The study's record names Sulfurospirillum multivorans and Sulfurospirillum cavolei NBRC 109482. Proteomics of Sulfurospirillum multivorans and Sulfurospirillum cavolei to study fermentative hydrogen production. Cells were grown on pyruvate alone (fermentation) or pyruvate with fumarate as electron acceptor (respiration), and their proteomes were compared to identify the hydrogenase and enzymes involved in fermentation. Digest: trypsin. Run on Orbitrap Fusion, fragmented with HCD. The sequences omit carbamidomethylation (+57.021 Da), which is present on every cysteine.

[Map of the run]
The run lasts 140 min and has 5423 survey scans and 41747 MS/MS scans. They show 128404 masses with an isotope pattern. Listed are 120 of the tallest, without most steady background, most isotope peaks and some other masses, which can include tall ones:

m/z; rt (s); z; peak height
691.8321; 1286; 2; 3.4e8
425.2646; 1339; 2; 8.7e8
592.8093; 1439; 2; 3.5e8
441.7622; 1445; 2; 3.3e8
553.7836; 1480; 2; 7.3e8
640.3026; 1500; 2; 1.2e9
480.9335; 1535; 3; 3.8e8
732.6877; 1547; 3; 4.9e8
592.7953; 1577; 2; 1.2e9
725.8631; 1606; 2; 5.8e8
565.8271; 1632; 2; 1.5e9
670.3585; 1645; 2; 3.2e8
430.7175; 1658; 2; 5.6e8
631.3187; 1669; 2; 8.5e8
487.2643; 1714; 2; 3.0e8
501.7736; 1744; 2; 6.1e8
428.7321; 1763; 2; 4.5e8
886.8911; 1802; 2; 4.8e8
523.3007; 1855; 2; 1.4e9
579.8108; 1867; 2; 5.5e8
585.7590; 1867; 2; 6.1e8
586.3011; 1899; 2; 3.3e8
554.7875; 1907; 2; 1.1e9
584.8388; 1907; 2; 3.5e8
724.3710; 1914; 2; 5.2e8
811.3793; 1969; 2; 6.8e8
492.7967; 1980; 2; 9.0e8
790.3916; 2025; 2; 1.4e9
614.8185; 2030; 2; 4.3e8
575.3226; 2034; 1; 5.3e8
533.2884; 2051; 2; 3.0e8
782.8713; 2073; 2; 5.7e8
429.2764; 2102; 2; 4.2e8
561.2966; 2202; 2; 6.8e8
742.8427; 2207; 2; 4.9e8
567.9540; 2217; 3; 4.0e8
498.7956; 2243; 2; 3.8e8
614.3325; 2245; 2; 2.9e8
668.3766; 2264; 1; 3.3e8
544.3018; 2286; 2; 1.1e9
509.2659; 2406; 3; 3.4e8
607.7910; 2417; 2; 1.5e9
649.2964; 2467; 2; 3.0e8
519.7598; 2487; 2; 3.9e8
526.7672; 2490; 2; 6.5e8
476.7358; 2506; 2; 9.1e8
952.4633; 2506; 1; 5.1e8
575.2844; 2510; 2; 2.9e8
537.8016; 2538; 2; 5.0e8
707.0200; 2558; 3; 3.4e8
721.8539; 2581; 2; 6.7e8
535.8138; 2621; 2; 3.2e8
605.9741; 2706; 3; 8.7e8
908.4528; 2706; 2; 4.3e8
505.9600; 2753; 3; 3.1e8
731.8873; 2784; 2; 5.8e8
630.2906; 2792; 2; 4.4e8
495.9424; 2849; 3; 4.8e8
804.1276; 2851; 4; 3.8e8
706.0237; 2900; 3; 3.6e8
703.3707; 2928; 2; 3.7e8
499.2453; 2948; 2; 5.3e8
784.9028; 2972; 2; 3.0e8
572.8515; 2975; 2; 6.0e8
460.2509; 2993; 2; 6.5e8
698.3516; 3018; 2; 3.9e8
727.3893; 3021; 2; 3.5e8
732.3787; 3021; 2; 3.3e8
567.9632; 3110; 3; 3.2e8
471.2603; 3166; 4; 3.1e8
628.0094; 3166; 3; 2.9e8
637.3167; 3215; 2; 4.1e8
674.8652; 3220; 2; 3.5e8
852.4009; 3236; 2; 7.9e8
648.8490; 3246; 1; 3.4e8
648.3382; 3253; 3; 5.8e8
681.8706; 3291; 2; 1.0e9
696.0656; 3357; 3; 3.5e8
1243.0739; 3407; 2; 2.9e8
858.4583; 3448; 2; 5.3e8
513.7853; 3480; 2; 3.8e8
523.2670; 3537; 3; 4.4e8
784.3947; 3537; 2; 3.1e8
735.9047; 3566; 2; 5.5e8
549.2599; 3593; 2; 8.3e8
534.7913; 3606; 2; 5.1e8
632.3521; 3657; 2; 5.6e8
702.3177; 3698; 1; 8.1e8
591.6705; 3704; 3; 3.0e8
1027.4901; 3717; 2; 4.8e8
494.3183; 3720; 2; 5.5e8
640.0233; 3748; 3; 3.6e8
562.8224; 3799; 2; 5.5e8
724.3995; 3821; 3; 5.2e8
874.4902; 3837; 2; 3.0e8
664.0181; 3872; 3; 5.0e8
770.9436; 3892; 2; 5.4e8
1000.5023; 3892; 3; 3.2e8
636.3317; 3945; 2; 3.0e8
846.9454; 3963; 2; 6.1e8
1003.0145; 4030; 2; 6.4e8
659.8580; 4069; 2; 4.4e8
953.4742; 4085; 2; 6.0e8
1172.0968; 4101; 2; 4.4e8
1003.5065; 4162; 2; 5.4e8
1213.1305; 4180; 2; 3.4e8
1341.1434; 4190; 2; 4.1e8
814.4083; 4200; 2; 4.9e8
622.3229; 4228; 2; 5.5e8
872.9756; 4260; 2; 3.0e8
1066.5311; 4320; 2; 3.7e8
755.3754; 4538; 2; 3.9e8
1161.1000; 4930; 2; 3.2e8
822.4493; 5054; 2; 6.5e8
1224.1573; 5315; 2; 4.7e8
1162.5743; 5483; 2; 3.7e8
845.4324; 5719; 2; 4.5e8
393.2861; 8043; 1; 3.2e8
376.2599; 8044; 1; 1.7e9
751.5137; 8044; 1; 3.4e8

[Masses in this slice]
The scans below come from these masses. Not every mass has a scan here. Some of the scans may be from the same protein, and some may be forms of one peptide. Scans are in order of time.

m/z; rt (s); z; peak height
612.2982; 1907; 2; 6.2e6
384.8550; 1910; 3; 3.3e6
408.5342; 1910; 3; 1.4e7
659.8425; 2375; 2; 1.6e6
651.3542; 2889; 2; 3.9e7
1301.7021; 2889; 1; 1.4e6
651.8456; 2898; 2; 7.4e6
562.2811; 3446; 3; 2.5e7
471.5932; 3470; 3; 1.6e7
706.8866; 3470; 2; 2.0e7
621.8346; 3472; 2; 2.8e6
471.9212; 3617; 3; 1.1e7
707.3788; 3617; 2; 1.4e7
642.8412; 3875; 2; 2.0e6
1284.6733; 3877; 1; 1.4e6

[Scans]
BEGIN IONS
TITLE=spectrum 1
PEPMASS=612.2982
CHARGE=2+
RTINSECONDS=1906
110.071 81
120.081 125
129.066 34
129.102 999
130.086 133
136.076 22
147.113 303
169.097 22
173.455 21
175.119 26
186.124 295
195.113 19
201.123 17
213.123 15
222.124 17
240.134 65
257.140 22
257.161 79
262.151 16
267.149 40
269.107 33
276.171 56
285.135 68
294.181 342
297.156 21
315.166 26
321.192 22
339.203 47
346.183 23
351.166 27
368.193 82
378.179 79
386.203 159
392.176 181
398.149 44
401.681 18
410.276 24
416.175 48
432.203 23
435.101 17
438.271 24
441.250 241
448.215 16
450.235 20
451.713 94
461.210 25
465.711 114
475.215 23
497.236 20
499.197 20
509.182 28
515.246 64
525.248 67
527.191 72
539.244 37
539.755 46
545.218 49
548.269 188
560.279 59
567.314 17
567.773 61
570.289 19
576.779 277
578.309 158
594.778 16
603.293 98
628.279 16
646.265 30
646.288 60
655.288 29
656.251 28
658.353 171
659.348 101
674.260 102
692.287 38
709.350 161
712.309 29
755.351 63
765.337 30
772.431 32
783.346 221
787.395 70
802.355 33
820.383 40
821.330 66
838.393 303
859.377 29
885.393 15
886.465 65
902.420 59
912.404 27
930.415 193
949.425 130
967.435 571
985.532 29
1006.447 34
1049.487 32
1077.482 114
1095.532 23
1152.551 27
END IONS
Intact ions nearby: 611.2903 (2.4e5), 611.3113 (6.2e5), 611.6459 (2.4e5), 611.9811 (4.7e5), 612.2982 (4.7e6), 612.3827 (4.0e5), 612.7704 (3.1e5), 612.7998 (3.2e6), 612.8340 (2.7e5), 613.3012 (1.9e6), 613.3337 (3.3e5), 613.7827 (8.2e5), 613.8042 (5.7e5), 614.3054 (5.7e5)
Proposed peptide: AGKEEMHFFK (very high, 99%)
Peaks accounted for: 129.102 y1-H2O; 967.435 y7; 294.181 y2; 838.393 y6; 147.113 y1; 186.124 internal-GK; 576.779 y9++; 441.250 y3; 783.346 b7; 930.415 b8; 548.269 y8++; 392.176 b7++; 709.350 y5; 386.203 b4; 578.309 y4; 130.086 y1-NH3; 949.425 y7-H2O; 120.081 Imm-F; 1077.482 b9; 465.711 b8++; 603.293 precursor-H2O++; 368.193 b4-H2O; 110.071 Imm-H; 257.161 b3; 527.191 internal-EEMH; 285.135 internal-HF; 240.134 b3-NH3; 515.246 b5; 755.351 a7; 567.773 y9-H2O++; 646.288 b6; 902.420 a8; 276.171 y2-H2O; 545.218 internal-EMHF; 416.175 internal-MHF; 539.755 y8-NH3++; 398.149 internal-EMH; 820.383 y6-H2O; 539.244 b9++; 129.066 b2; 269.107 internal-MH; 1049.487 a9; 765.337 b7-H2O; 1152.551 y9; 912.404 b8-H2O; 315.166 internal-GKE; 432.203 internal-HFF; 475.215 y7-H2O++; 1095.532 y8; 257.140 internal-HF-CO; 297.156 internal-GKE-H2O; 497.236 b5-H2O; 628.279 b6-H2O

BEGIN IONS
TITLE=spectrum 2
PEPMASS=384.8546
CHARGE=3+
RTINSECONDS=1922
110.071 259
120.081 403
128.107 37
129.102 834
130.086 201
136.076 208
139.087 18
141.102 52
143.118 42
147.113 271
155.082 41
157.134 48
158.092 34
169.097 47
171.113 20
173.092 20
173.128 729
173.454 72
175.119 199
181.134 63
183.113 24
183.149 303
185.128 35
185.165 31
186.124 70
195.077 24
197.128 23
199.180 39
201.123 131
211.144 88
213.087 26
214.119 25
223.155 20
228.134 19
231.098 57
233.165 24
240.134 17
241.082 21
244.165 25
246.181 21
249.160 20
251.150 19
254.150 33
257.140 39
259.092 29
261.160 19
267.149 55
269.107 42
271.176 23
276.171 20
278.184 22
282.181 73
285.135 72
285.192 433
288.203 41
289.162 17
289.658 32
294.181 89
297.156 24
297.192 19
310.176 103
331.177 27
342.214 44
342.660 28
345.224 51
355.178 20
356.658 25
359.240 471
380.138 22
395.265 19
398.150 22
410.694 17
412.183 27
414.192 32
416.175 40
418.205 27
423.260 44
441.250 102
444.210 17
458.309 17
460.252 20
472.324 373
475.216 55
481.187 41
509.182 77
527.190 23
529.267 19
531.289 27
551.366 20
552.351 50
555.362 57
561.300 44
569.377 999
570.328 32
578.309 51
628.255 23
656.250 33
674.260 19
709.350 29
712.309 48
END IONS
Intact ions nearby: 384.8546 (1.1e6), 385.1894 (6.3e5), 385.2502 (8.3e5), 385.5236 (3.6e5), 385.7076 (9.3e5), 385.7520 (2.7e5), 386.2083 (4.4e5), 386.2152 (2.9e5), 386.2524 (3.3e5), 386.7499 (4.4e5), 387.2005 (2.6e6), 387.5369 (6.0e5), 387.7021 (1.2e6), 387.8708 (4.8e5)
Compared with scan 1, this peptide measures about 71.04 Da lighter. Shared peaks include scan 1's y1, y2, y3, y4 and y5. Shifted by that mass, divided by the ion's charge: that scan's b3 to 186.124 (b2 here), b5 to 444.210 (b4 here), b7 to 712.309 (b6 here), b7++ to 356.658 (b6++ here).
Proposed peptide: GKEEMHFFK (very high, 99%)
Peaks accounted for: 129.102 y1-H2O; 120.081 Imm-F; 147.113 y1; 110.071 Imm-H; 130.086 y1-NH3; 441.250 y3; 294.181 y2; 186.124 b2; 475.216 y7-H2O++; 578.309 y4; 712.309 b6; 169.097 b2-NH3; 289.658 y4++; 709.350 y5; 356.658 b6++; 297.156 b3-H2O; 355.178 y5++; 276.171 y2-H2O; 444.210 b4; 410.694 y6-H2O++

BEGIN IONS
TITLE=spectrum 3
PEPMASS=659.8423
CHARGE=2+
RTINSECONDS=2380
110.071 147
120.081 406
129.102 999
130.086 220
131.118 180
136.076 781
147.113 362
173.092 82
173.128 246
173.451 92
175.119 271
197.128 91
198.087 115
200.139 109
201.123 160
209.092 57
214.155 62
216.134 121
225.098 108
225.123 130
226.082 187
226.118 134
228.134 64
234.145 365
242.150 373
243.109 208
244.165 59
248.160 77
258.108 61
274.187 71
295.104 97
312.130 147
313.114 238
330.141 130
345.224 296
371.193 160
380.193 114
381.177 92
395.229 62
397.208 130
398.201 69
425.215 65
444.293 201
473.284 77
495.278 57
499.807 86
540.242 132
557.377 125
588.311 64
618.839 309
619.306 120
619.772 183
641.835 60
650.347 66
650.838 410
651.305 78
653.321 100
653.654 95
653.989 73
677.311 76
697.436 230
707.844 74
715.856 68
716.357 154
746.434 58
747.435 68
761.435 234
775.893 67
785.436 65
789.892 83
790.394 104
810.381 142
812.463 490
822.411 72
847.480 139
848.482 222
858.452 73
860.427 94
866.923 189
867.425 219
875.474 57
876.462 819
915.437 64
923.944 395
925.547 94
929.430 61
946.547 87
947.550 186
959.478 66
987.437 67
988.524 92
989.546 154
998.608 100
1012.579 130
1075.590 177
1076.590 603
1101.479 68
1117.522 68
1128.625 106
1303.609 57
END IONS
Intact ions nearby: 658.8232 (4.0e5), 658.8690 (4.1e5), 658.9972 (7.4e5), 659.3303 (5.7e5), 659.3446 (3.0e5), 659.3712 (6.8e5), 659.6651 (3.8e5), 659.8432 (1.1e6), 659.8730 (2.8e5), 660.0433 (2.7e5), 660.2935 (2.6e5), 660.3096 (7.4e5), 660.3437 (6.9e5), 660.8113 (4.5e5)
Proposed peptide: QNSLN[Deamidated]GM[Oxidation]IVAVR (very high, 99%)
Peaks accounted for: 876.462 y8; 812.463 y8-CH4SO; 650.838 precursor-H2O++; 345.224 y3; 175.119 y1; 313.114 b3-NH3; 761.435 y7; 697.436 y7-CH4SO; 243.109 b2; 444.293 y4; 226.082 b2-NH3; 989.546 y9; 312.130 b3-H2O; 540.242 b5-H2O; 1012.579 y10-CH4SO; 330.141 b3; 557.377 y5; 225.098 b2-H2O; 925.547 y9-CH4SO; 274.187 y2; 425.215 b4-H2O; 495.278 y9++

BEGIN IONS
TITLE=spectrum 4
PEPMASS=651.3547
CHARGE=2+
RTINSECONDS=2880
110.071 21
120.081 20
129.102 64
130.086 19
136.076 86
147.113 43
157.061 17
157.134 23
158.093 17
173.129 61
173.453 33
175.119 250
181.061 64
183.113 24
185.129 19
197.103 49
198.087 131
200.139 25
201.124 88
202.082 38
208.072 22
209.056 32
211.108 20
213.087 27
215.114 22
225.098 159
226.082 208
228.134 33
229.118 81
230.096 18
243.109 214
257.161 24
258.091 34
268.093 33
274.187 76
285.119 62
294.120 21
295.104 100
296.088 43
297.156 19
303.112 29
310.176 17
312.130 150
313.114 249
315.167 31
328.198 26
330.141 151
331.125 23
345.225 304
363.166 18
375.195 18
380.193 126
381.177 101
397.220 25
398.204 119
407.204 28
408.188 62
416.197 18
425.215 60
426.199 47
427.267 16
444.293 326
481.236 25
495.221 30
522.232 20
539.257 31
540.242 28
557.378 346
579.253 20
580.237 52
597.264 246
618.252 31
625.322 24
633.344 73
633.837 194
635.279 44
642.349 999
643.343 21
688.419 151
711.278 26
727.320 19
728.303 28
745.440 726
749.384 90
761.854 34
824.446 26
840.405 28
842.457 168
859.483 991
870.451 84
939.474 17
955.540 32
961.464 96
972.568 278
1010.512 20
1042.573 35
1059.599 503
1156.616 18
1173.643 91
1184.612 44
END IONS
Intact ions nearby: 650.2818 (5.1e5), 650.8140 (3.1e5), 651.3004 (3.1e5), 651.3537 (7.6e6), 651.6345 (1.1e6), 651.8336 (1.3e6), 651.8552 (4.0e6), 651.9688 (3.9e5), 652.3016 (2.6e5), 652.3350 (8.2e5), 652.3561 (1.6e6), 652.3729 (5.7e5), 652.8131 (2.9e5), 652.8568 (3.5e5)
Relative to scan 3, this peptide measures about 16.98 Da lighter. Shared peaks include that scan's b2, b3, y1, y2, y3, y4 and y5. Moved by the same mass: scan 3's y8 to 859.483, y9 to 972.568.
Proposed peptide: QNSLNGMIVAVR (very high, 99%)
Peaks accounted for: 642.349 precursor-H2O++; 859.483 y8; 745.440 y7; 1059.599 y10; 557.378 y5; 444.293 y4; 345.225 y3; 972.568 y9; 175.119 y1; 313.114 b3-NH3; 597.264 b6-NH3; 243.109 b2; 226.082 b2-NH3; 842.457 y8-NH3; 225.098 b2-H2O; 688.419 y6; 330.141 b3; 312.130 b3-H2O; 1173.643 y11; 201.124 internal-SL; 274.187 y2; 173.129 internal-SL-CO; 425.215 b4-H2O; 426.199 b4-NH3; 202.082 internal-NS; 1042.573 y10-NH3; 228.134 internal-LN; 955.540 y9-NH3; 539.257 b5-H2O; 315.167 internal-NSL; 303.112 internal-NGM; 540.242 b5-NH3; 840.405 b8-H2O; 728.303 b7-NH3; 328.198 y3-NH3; 200.139 internal-LN-CO; 257.161 y2-NH3; 183.113 internal-SL-H2O; 215.114 a2; 1010.512 b10-H2O; 297.156 internal-NSL-H2O; 727.320 b7-H2O; 416.197 internal-LNGM; 1156.616 y11-NH3; 158.093 y1-NH3; 939.474 b9-H2O; 427.267 y4-NH3

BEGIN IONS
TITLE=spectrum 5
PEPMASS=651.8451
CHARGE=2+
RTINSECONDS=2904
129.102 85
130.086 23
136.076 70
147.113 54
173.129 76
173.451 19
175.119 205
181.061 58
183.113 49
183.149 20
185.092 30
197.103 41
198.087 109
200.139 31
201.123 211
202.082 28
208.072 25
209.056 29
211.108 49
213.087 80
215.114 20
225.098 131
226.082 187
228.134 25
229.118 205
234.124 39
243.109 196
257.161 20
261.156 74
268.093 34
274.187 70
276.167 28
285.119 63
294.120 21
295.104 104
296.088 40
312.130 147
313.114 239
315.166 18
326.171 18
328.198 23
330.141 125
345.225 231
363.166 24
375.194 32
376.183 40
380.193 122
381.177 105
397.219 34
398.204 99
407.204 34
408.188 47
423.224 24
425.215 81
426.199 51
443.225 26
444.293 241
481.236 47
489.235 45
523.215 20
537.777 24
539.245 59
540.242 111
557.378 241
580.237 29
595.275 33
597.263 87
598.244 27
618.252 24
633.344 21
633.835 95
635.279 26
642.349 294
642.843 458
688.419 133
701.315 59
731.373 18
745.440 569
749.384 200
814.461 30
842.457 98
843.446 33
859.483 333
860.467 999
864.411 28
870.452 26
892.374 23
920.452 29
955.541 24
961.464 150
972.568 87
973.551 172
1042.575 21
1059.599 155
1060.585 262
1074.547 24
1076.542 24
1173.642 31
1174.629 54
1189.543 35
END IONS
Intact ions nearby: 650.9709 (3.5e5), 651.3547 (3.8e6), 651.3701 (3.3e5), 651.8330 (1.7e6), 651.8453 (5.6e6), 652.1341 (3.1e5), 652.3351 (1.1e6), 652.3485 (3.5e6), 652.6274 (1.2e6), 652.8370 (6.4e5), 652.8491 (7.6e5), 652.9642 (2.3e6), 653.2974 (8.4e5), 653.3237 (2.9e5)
Relative to scan 4, this peptide measures about 0.98 Da heavier. Shared peaks include that scan's b3, y1, y2, y3, y4, y5, y6 and y7. Shifted by that mass: scan 4's y8 to 860.467, y9 to 973.551, y10 to 1060.585, y11 to 1174.629.
Proposed peptide: QNSLN[Deamidated]GMIVAVR (very high, 99%)
Peaks accounted for: 860.467 y8; 745.440 y7; 642.843 precursor-H2O++; 1060.585 y10; 444.293 y4; 557.378 y5; 313.114 b3-NH3; 345.225 y3; 201.123 internal-SL; 175.119 y1; 229.118 internal-LN[Deamidated]; 243.109 b2; 226.082 b2-NH3; 973.551 y9; 312.130 b3-H2O; 688.419 y6; 225.098 b2-H2O; 330.141 b3; 540.242 b5-H2O; 597.263 b6-H2O; 425.215 b4-H2O; 173.129 internal-SL-CO; 274.187 y2; 1174.629 y11; 426.199 b4-NH3; 183.113 internal-SL-H2O; 843.446 y8-NH3; 202.082 internal-NS; 598.244 b6-NH3; 443.225 b4; 328.198 y3-NH3; 1042.575 y10-H2O; 257.161 y2-NH3; 215.114 a2; 315.166 internal-NSL

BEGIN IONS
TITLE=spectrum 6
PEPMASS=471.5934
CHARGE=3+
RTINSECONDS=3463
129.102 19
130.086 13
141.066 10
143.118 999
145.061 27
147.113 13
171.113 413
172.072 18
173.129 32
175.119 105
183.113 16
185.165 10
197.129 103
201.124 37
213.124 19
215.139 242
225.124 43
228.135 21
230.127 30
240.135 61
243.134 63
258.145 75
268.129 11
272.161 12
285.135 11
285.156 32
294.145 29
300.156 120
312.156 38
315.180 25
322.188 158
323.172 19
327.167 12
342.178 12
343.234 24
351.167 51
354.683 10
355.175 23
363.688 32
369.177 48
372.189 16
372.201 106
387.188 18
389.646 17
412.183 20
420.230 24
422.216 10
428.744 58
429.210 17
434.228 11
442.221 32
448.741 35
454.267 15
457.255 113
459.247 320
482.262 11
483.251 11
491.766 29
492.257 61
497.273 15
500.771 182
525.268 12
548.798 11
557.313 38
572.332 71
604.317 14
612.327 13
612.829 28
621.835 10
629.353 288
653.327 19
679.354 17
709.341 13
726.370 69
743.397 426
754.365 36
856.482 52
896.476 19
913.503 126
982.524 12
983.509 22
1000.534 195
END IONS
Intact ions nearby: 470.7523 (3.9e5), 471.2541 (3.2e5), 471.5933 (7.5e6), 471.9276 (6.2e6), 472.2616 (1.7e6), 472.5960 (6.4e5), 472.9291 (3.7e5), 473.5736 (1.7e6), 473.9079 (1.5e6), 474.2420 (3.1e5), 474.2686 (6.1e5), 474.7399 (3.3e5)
Proposed peptide: GLELSGLNGIHFR (very high, 99%)
Peaks accounted for: 143.118 a2; 743.397 y6; 171.113 b2; 459.247 y3; 629.353 y5; 215.139 internal-LE-CO; 1000.534 y9; 500.771 y9++; 322.188 y2; 913.503 y8; 300.156 b3; 457.255 y8++; 372.201 y6++; 175.119 y1; 258.145 internal-LSG; 572.332 y4; 726.370 y6-NH3; 243.134 internal-LE; 240.135 internal-LSG-H2O; 492.257 y9-NH3++; 428.744 y7++; 856.482 y7; 225.124 internal-LE-H2O; 557.313 y10++; 201.124 internal-LS; 448.741 y8-NH3++; 285.156 internal-GLN; 173.129 internal-LS-CO; 363.688 y6-NH3++; 442.221 y3-NH3; 230.127 y3++; 491.766 y9-H2O++; 612.829 y11-H2O++; 145.061 internal-SG; 315.180 y5++; 420.230 y7-NH3++; 983.509 y9-NH3; 228.135 internal-LN; 896.476 y8-NH3; 387.188 internal-ELSG; 172.072 internal-NG; 183.113 internal-LS-H2O; 372.189 internal-SGLN; 612.327 y5-NH3; 342.178 internal-GLNG; 982.524 y9-H2O; 272.161 a3; 285.135 internal-HF; 482.262 b5-H2O; 548.798 y10-NH3++; 621.835 y11++; 422.216 internal-NGIH

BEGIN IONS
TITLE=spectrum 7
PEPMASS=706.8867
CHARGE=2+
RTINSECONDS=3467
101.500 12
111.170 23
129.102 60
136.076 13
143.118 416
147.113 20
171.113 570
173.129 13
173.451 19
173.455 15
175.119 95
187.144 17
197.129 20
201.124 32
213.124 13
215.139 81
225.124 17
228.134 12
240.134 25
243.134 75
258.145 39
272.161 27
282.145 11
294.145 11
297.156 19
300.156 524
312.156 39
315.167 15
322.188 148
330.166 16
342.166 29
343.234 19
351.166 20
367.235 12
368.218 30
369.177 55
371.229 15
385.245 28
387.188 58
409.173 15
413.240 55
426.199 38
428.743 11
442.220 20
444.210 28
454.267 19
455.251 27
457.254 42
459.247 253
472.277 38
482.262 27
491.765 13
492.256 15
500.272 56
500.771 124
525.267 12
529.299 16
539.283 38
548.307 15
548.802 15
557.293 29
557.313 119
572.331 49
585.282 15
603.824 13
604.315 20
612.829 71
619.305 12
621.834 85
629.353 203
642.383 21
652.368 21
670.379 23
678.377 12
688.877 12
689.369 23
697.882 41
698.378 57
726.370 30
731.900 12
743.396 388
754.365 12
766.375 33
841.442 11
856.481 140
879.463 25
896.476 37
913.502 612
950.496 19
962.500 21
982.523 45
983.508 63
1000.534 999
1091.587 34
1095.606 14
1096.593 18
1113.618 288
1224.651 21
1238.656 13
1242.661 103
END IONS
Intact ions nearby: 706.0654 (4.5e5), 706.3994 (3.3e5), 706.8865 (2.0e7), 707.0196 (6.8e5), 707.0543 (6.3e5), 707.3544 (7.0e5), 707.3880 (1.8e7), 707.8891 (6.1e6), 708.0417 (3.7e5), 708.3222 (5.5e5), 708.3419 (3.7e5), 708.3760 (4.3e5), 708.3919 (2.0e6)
The same neutral mass as scan 6, in a different charge state and at about the same time. Shared peaks include scan 6's y7, y7++, y8, y8++, y9, y9++, y10++ and y11++.
Proposed peptide: GLELSGLNGIHFR (very high, 99%)
Peaks accounted for: 1000.534 y9; 913.502 y8; 171.113 b2; 300.156 b3; 143.118 a2; 743.396 y6; 1113.618 y10; 459.247 y3; 629.353 y5; 322.188 y2; 856.481 y7; 500.771 y9++; 557.313 y10++; 1242.661 y11; 175.119 y1; 621.834 y11++; 215.139 internal-LE-CO; 243.134 internal-LE; 612.829 y11-H2O++; 983.508 y9-NH3; 387.188 internal-ELSG; 698.378 precursor-NH3++; 500.272 b5; 413.240 b4; 572.331 y4; 982.523 y9-H2O; 457.254 y8++; 697.882 precursor-H2O++; 258.145 internal-LSG; 312.156 internal-ELS-H2O; 539.283 b6-H2O; 472.277 a5; 896.476 y8-NH3; 1091.587 b11; 201.124 internal-LS; 726.370 y6-NH3; 557.293 b6; 385.245 a4; 272.161 a3; 482.262 b5-H2O; 240.134 internal-LSG-H2O; 670.379 b7; 652.368 b7-H2O; 1224.651 y11-H2O; 642.383 a7; 442.220 y3-NH3; 1096.593 y10-NH3; 225.124 internal-LE-H2O; 529.299 a6; 330.166 internal-ELS; 371.229 internal-LSGL; 548.802 y10-NH3++; 492.256 y9-NH3++; 548.307 y10-H2O++; 1095.606 y10-H2O; 1238.656 b12; 491.765 y9-H2O++; 173.129 internal-LS-CO; 228.134 internal-LN; 678.377 y12++; 282.145 b3-H2O; 428.743 y7++; 841.442 b9

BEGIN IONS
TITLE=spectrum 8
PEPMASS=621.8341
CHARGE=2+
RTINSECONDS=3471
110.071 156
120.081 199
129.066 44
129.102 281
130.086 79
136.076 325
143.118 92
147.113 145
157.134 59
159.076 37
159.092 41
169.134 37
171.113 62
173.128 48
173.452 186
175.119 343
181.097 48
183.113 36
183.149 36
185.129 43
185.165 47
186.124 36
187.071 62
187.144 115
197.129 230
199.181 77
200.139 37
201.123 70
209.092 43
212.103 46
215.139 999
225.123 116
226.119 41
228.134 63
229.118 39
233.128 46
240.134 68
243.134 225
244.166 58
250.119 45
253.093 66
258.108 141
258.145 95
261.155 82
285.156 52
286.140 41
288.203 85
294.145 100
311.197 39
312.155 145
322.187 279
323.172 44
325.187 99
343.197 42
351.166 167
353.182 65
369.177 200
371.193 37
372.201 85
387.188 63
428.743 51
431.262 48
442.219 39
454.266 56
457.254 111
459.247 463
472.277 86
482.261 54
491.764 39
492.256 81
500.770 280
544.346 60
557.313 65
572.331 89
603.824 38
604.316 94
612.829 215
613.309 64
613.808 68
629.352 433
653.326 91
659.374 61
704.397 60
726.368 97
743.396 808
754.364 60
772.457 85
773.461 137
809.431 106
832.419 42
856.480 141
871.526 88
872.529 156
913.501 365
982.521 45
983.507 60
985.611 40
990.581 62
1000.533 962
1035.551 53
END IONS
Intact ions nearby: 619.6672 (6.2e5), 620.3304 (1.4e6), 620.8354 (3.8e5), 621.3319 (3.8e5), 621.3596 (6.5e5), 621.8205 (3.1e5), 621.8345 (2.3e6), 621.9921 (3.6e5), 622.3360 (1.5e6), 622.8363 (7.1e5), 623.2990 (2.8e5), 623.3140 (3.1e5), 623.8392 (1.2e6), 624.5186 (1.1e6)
Compared with scan 6, this peptide measures about 170.10 Da lighter. The two peak together, so the shorter may have broken off the longer in the ion source. Recurring here: that scan's y6++, y7, y7++, y8, y8++, y9, y9++ and y10++.
Proposed peptide: ELSGLNGIHFR (very high, 99%)
Peaks accounted for: 215.139 a2; 1000.533 y9; 743.396 y6; 459.247 y3; 629.352 y5; 913.501 y8; 175.119 y1; 500.770 y9++; 322.187 y2; 243.134 b2; 612.829 precursor-H2O++; 369.177 b4-H2O; 120.081 Imm-F; 110.071 Imm-H; 312.155 b3-H2O; 856.480 y7; 225.123 b2-H2O; 457.254 y8++; 726.368 y6-NH3; 258.145 internal-LSG; 143.118 internal-GL-CO; 653.326 b7-H2O; 572.331 y4; 372.201 y6++; 492.256 y9-NH3++; 201.123 internal-LS; 240.134 internal-LSG-H2O; 557.313 y10++; 387.188 b4; 228.134 internal-LN; 171.113 internal-GL; 983.507 y9-NH3; 482.261 b5-H2O; 285.156 internal-GLN; 428.743 y7++; 173.128 internal-LS-CO; 982.521 y9-H2O; 442.219 y3-NH3; 491.764 y9-H2O++; 200.139 internal-LN-CO; 183.113 internal-LS-H2O

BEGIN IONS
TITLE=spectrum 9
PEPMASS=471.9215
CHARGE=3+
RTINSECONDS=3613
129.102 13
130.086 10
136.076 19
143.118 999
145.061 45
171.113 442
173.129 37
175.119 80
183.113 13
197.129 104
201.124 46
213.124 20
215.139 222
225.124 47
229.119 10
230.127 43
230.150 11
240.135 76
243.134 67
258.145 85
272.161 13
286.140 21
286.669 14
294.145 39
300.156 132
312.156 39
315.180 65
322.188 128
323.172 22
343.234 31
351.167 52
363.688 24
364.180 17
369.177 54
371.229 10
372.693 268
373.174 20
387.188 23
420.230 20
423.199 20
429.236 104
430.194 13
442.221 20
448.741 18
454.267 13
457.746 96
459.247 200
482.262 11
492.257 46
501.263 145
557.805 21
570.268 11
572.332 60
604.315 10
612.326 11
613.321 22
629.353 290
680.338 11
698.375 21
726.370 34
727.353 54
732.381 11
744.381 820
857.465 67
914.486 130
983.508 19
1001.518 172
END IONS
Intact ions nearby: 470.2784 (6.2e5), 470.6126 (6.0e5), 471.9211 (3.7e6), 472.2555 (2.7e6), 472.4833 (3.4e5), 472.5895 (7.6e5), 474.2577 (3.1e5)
Against scan 7, the neutral mass is about 0.98 Da heavier. Recurring here: scan 7's b2, b3, y1, y2, y3, y4 and y5. Shifted by that mass, divided by the ion's charge: that scan's y6 to 744.381, y7 to 857.465, y7++ to 429.236, y8 to 914.486, y8++ to 457.746.
Proposed peptide: GLELSGLN[Deamidated]GIHFR (very high, 99%)
Peaks accounted for: 143.118 a2; 744.381 y6; 171.113 b2; 629.353 y5; 372.693 y6++; 215.139 internal-LE-CO; 459.247 y3; 1001.518 y9; 501.263 y9++; 300.156 b3; 914.486 y8; 322.188 y2; 429.236 y7++; 457.746 y8++; 258.145 internal-LSG; 175.119 y1; 240.135 internal-LSG-H2O; 243.134 internal-LE; 857.465 y7; 315.180 y5++; 572.332 y4; 727.353 y6-NH3; 225.124 internal-LE-H2O; 201.124 internal-LS; 492.257 y9-H2O++; 145.061 internal-SG; 230.127 y3++; 173.129 internal-LS-CO; 387.188 internal-ELSG; 613.321 y11-H2O++; 557.805 y10++; 286.140 internal-GLN[Deamidated]; 442.221 y3-NH3; 373.174 internal-SGLN[Deamidated]; 423.199 internal-N[Deamidated]GIH; 983.508 y9-H2O; 364.180 y6-NH3++; 286.669 y4++; 183.113 internal-LS-H2O; 272.161 a3; 482.262 b5-H2O; 612.326 y5-NH3; 229.119 internal-LN[Deamidated]; 371.229 internal-LSGL

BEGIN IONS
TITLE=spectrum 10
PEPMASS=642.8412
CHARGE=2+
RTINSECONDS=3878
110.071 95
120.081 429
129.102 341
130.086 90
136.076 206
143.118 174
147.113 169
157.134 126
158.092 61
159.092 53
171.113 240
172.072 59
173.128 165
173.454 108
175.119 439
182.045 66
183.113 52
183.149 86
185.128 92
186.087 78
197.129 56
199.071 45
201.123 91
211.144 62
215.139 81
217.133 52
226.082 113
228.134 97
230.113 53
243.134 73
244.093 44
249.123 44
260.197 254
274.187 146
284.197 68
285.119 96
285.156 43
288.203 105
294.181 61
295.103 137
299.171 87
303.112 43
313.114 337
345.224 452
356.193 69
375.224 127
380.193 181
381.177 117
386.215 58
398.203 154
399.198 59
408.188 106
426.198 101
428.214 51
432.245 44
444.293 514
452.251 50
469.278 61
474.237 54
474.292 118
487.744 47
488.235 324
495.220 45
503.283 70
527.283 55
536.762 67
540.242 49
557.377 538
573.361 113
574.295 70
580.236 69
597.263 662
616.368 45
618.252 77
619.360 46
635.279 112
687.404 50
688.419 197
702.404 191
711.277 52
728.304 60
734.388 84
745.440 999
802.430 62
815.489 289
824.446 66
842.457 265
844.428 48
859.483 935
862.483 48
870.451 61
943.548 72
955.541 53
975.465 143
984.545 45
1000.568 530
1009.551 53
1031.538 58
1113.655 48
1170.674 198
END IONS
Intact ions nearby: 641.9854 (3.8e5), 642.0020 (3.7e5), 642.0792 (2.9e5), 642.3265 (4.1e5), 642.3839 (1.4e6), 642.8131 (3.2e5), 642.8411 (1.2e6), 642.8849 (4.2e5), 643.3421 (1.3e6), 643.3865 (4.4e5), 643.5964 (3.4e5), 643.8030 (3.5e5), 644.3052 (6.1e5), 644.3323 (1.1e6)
Against scan 4, the neutral mass is about 17.03 Da lighter. Recurring here: scan 4's y1, y2, y3, y4, y5, y6, y7 and y8. Moved by the same mass: scan 4's b2 to 226.082, b3 to 313.114.
Proposed peptide: [Gln->pyro-Glu]-QNSLNGMIVAVR (very high, 99%)
Peaks accounted for: 745.440 y7; 859.483 y8; 597.263 b6; 557.377 y5; 444.293 y4; 345.224 y3; 175.119 y1; 313.114 b3; 842.457 y8-NH3; 688.419 y6; 173.128 internal-SL-CO; 398.203 a4; 274.187 y2; 295.103 b3-H2O; 226.082 b2; 408.188 b4-H2O; 426.198 b4; 228.134 internal-LN; 285.119 a3; 201.123 internal-SL; 580.236 b6-NH3; 158.092 y1-NH3; 728.304 b7; 172.072 internal-NG; 955.541 y9-NH3; 183.113 internal-SL-H2O; 711.277 b7-NH3; 540.242 b5; 285.156 internal-LNG; 303.112 internal-NGM
Probable co-eluting peptide: IGIGQLEVVDLK (2+, m/z 642.38): 147.113 y1; 171.113 b2; 260.197 y2; 284.197 b3; 375.224 y3; 469.278 b5; 474.292 y4; 573.361 y5; 702.404 y6; 815.489 y7; 943.548 y8; 1000.568 y9; 1113.655 y10; 1170.674 y11

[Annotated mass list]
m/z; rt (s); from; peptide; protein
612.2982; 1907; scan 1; AGKEEMHFFK; dapD
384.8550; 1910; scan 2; GKEEMHFFK; dapD
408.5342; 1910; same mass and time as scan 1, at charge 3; AGKEEMHFFK; dapD
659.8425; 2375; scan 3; QNSLN[Deamidated]GM[Oxidation]IVAVR; dapD
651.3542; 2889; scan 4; QNSLNGMIVAVR; dapD
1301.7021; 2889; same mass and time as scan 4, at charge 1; QNSLNGMIVAVR; dapD
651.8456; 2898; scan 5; QNSLN[Deamidated]GMIVAVR; dapD
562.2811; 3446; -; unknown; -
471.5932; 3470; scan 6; GLELSGLNGIHFR; dapD
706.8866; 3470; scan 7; GLELSGLNGIHFR; dapD
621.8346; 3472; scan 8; ELSGLNGIHFR; dapD
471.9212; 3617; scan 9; GLELSGLN[Deamidated]GIHFR; dapD
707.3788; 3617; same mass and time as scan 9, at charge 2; GLELSGLN[Deamidated]GIHFR; dapD
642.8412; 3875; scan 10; [Gln->pyro-Glu]-QNSLNGMIVAVR; dapD
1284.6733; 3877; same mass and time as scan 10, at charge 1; [Gln->pyro-Glu]-QNSLNGMIVAVR; dapD

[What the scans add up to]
- Scans 1, 2, 3, 4, 5, 6, 7, 8, 9 and 10: 5 peptides of 2,3,4,5-tetrahydropyridine-2,6-dicarboxylate N-succinyltransferase (dapD, A0AA86E3B5). These scans cover residues 359-393 of its 405 residues.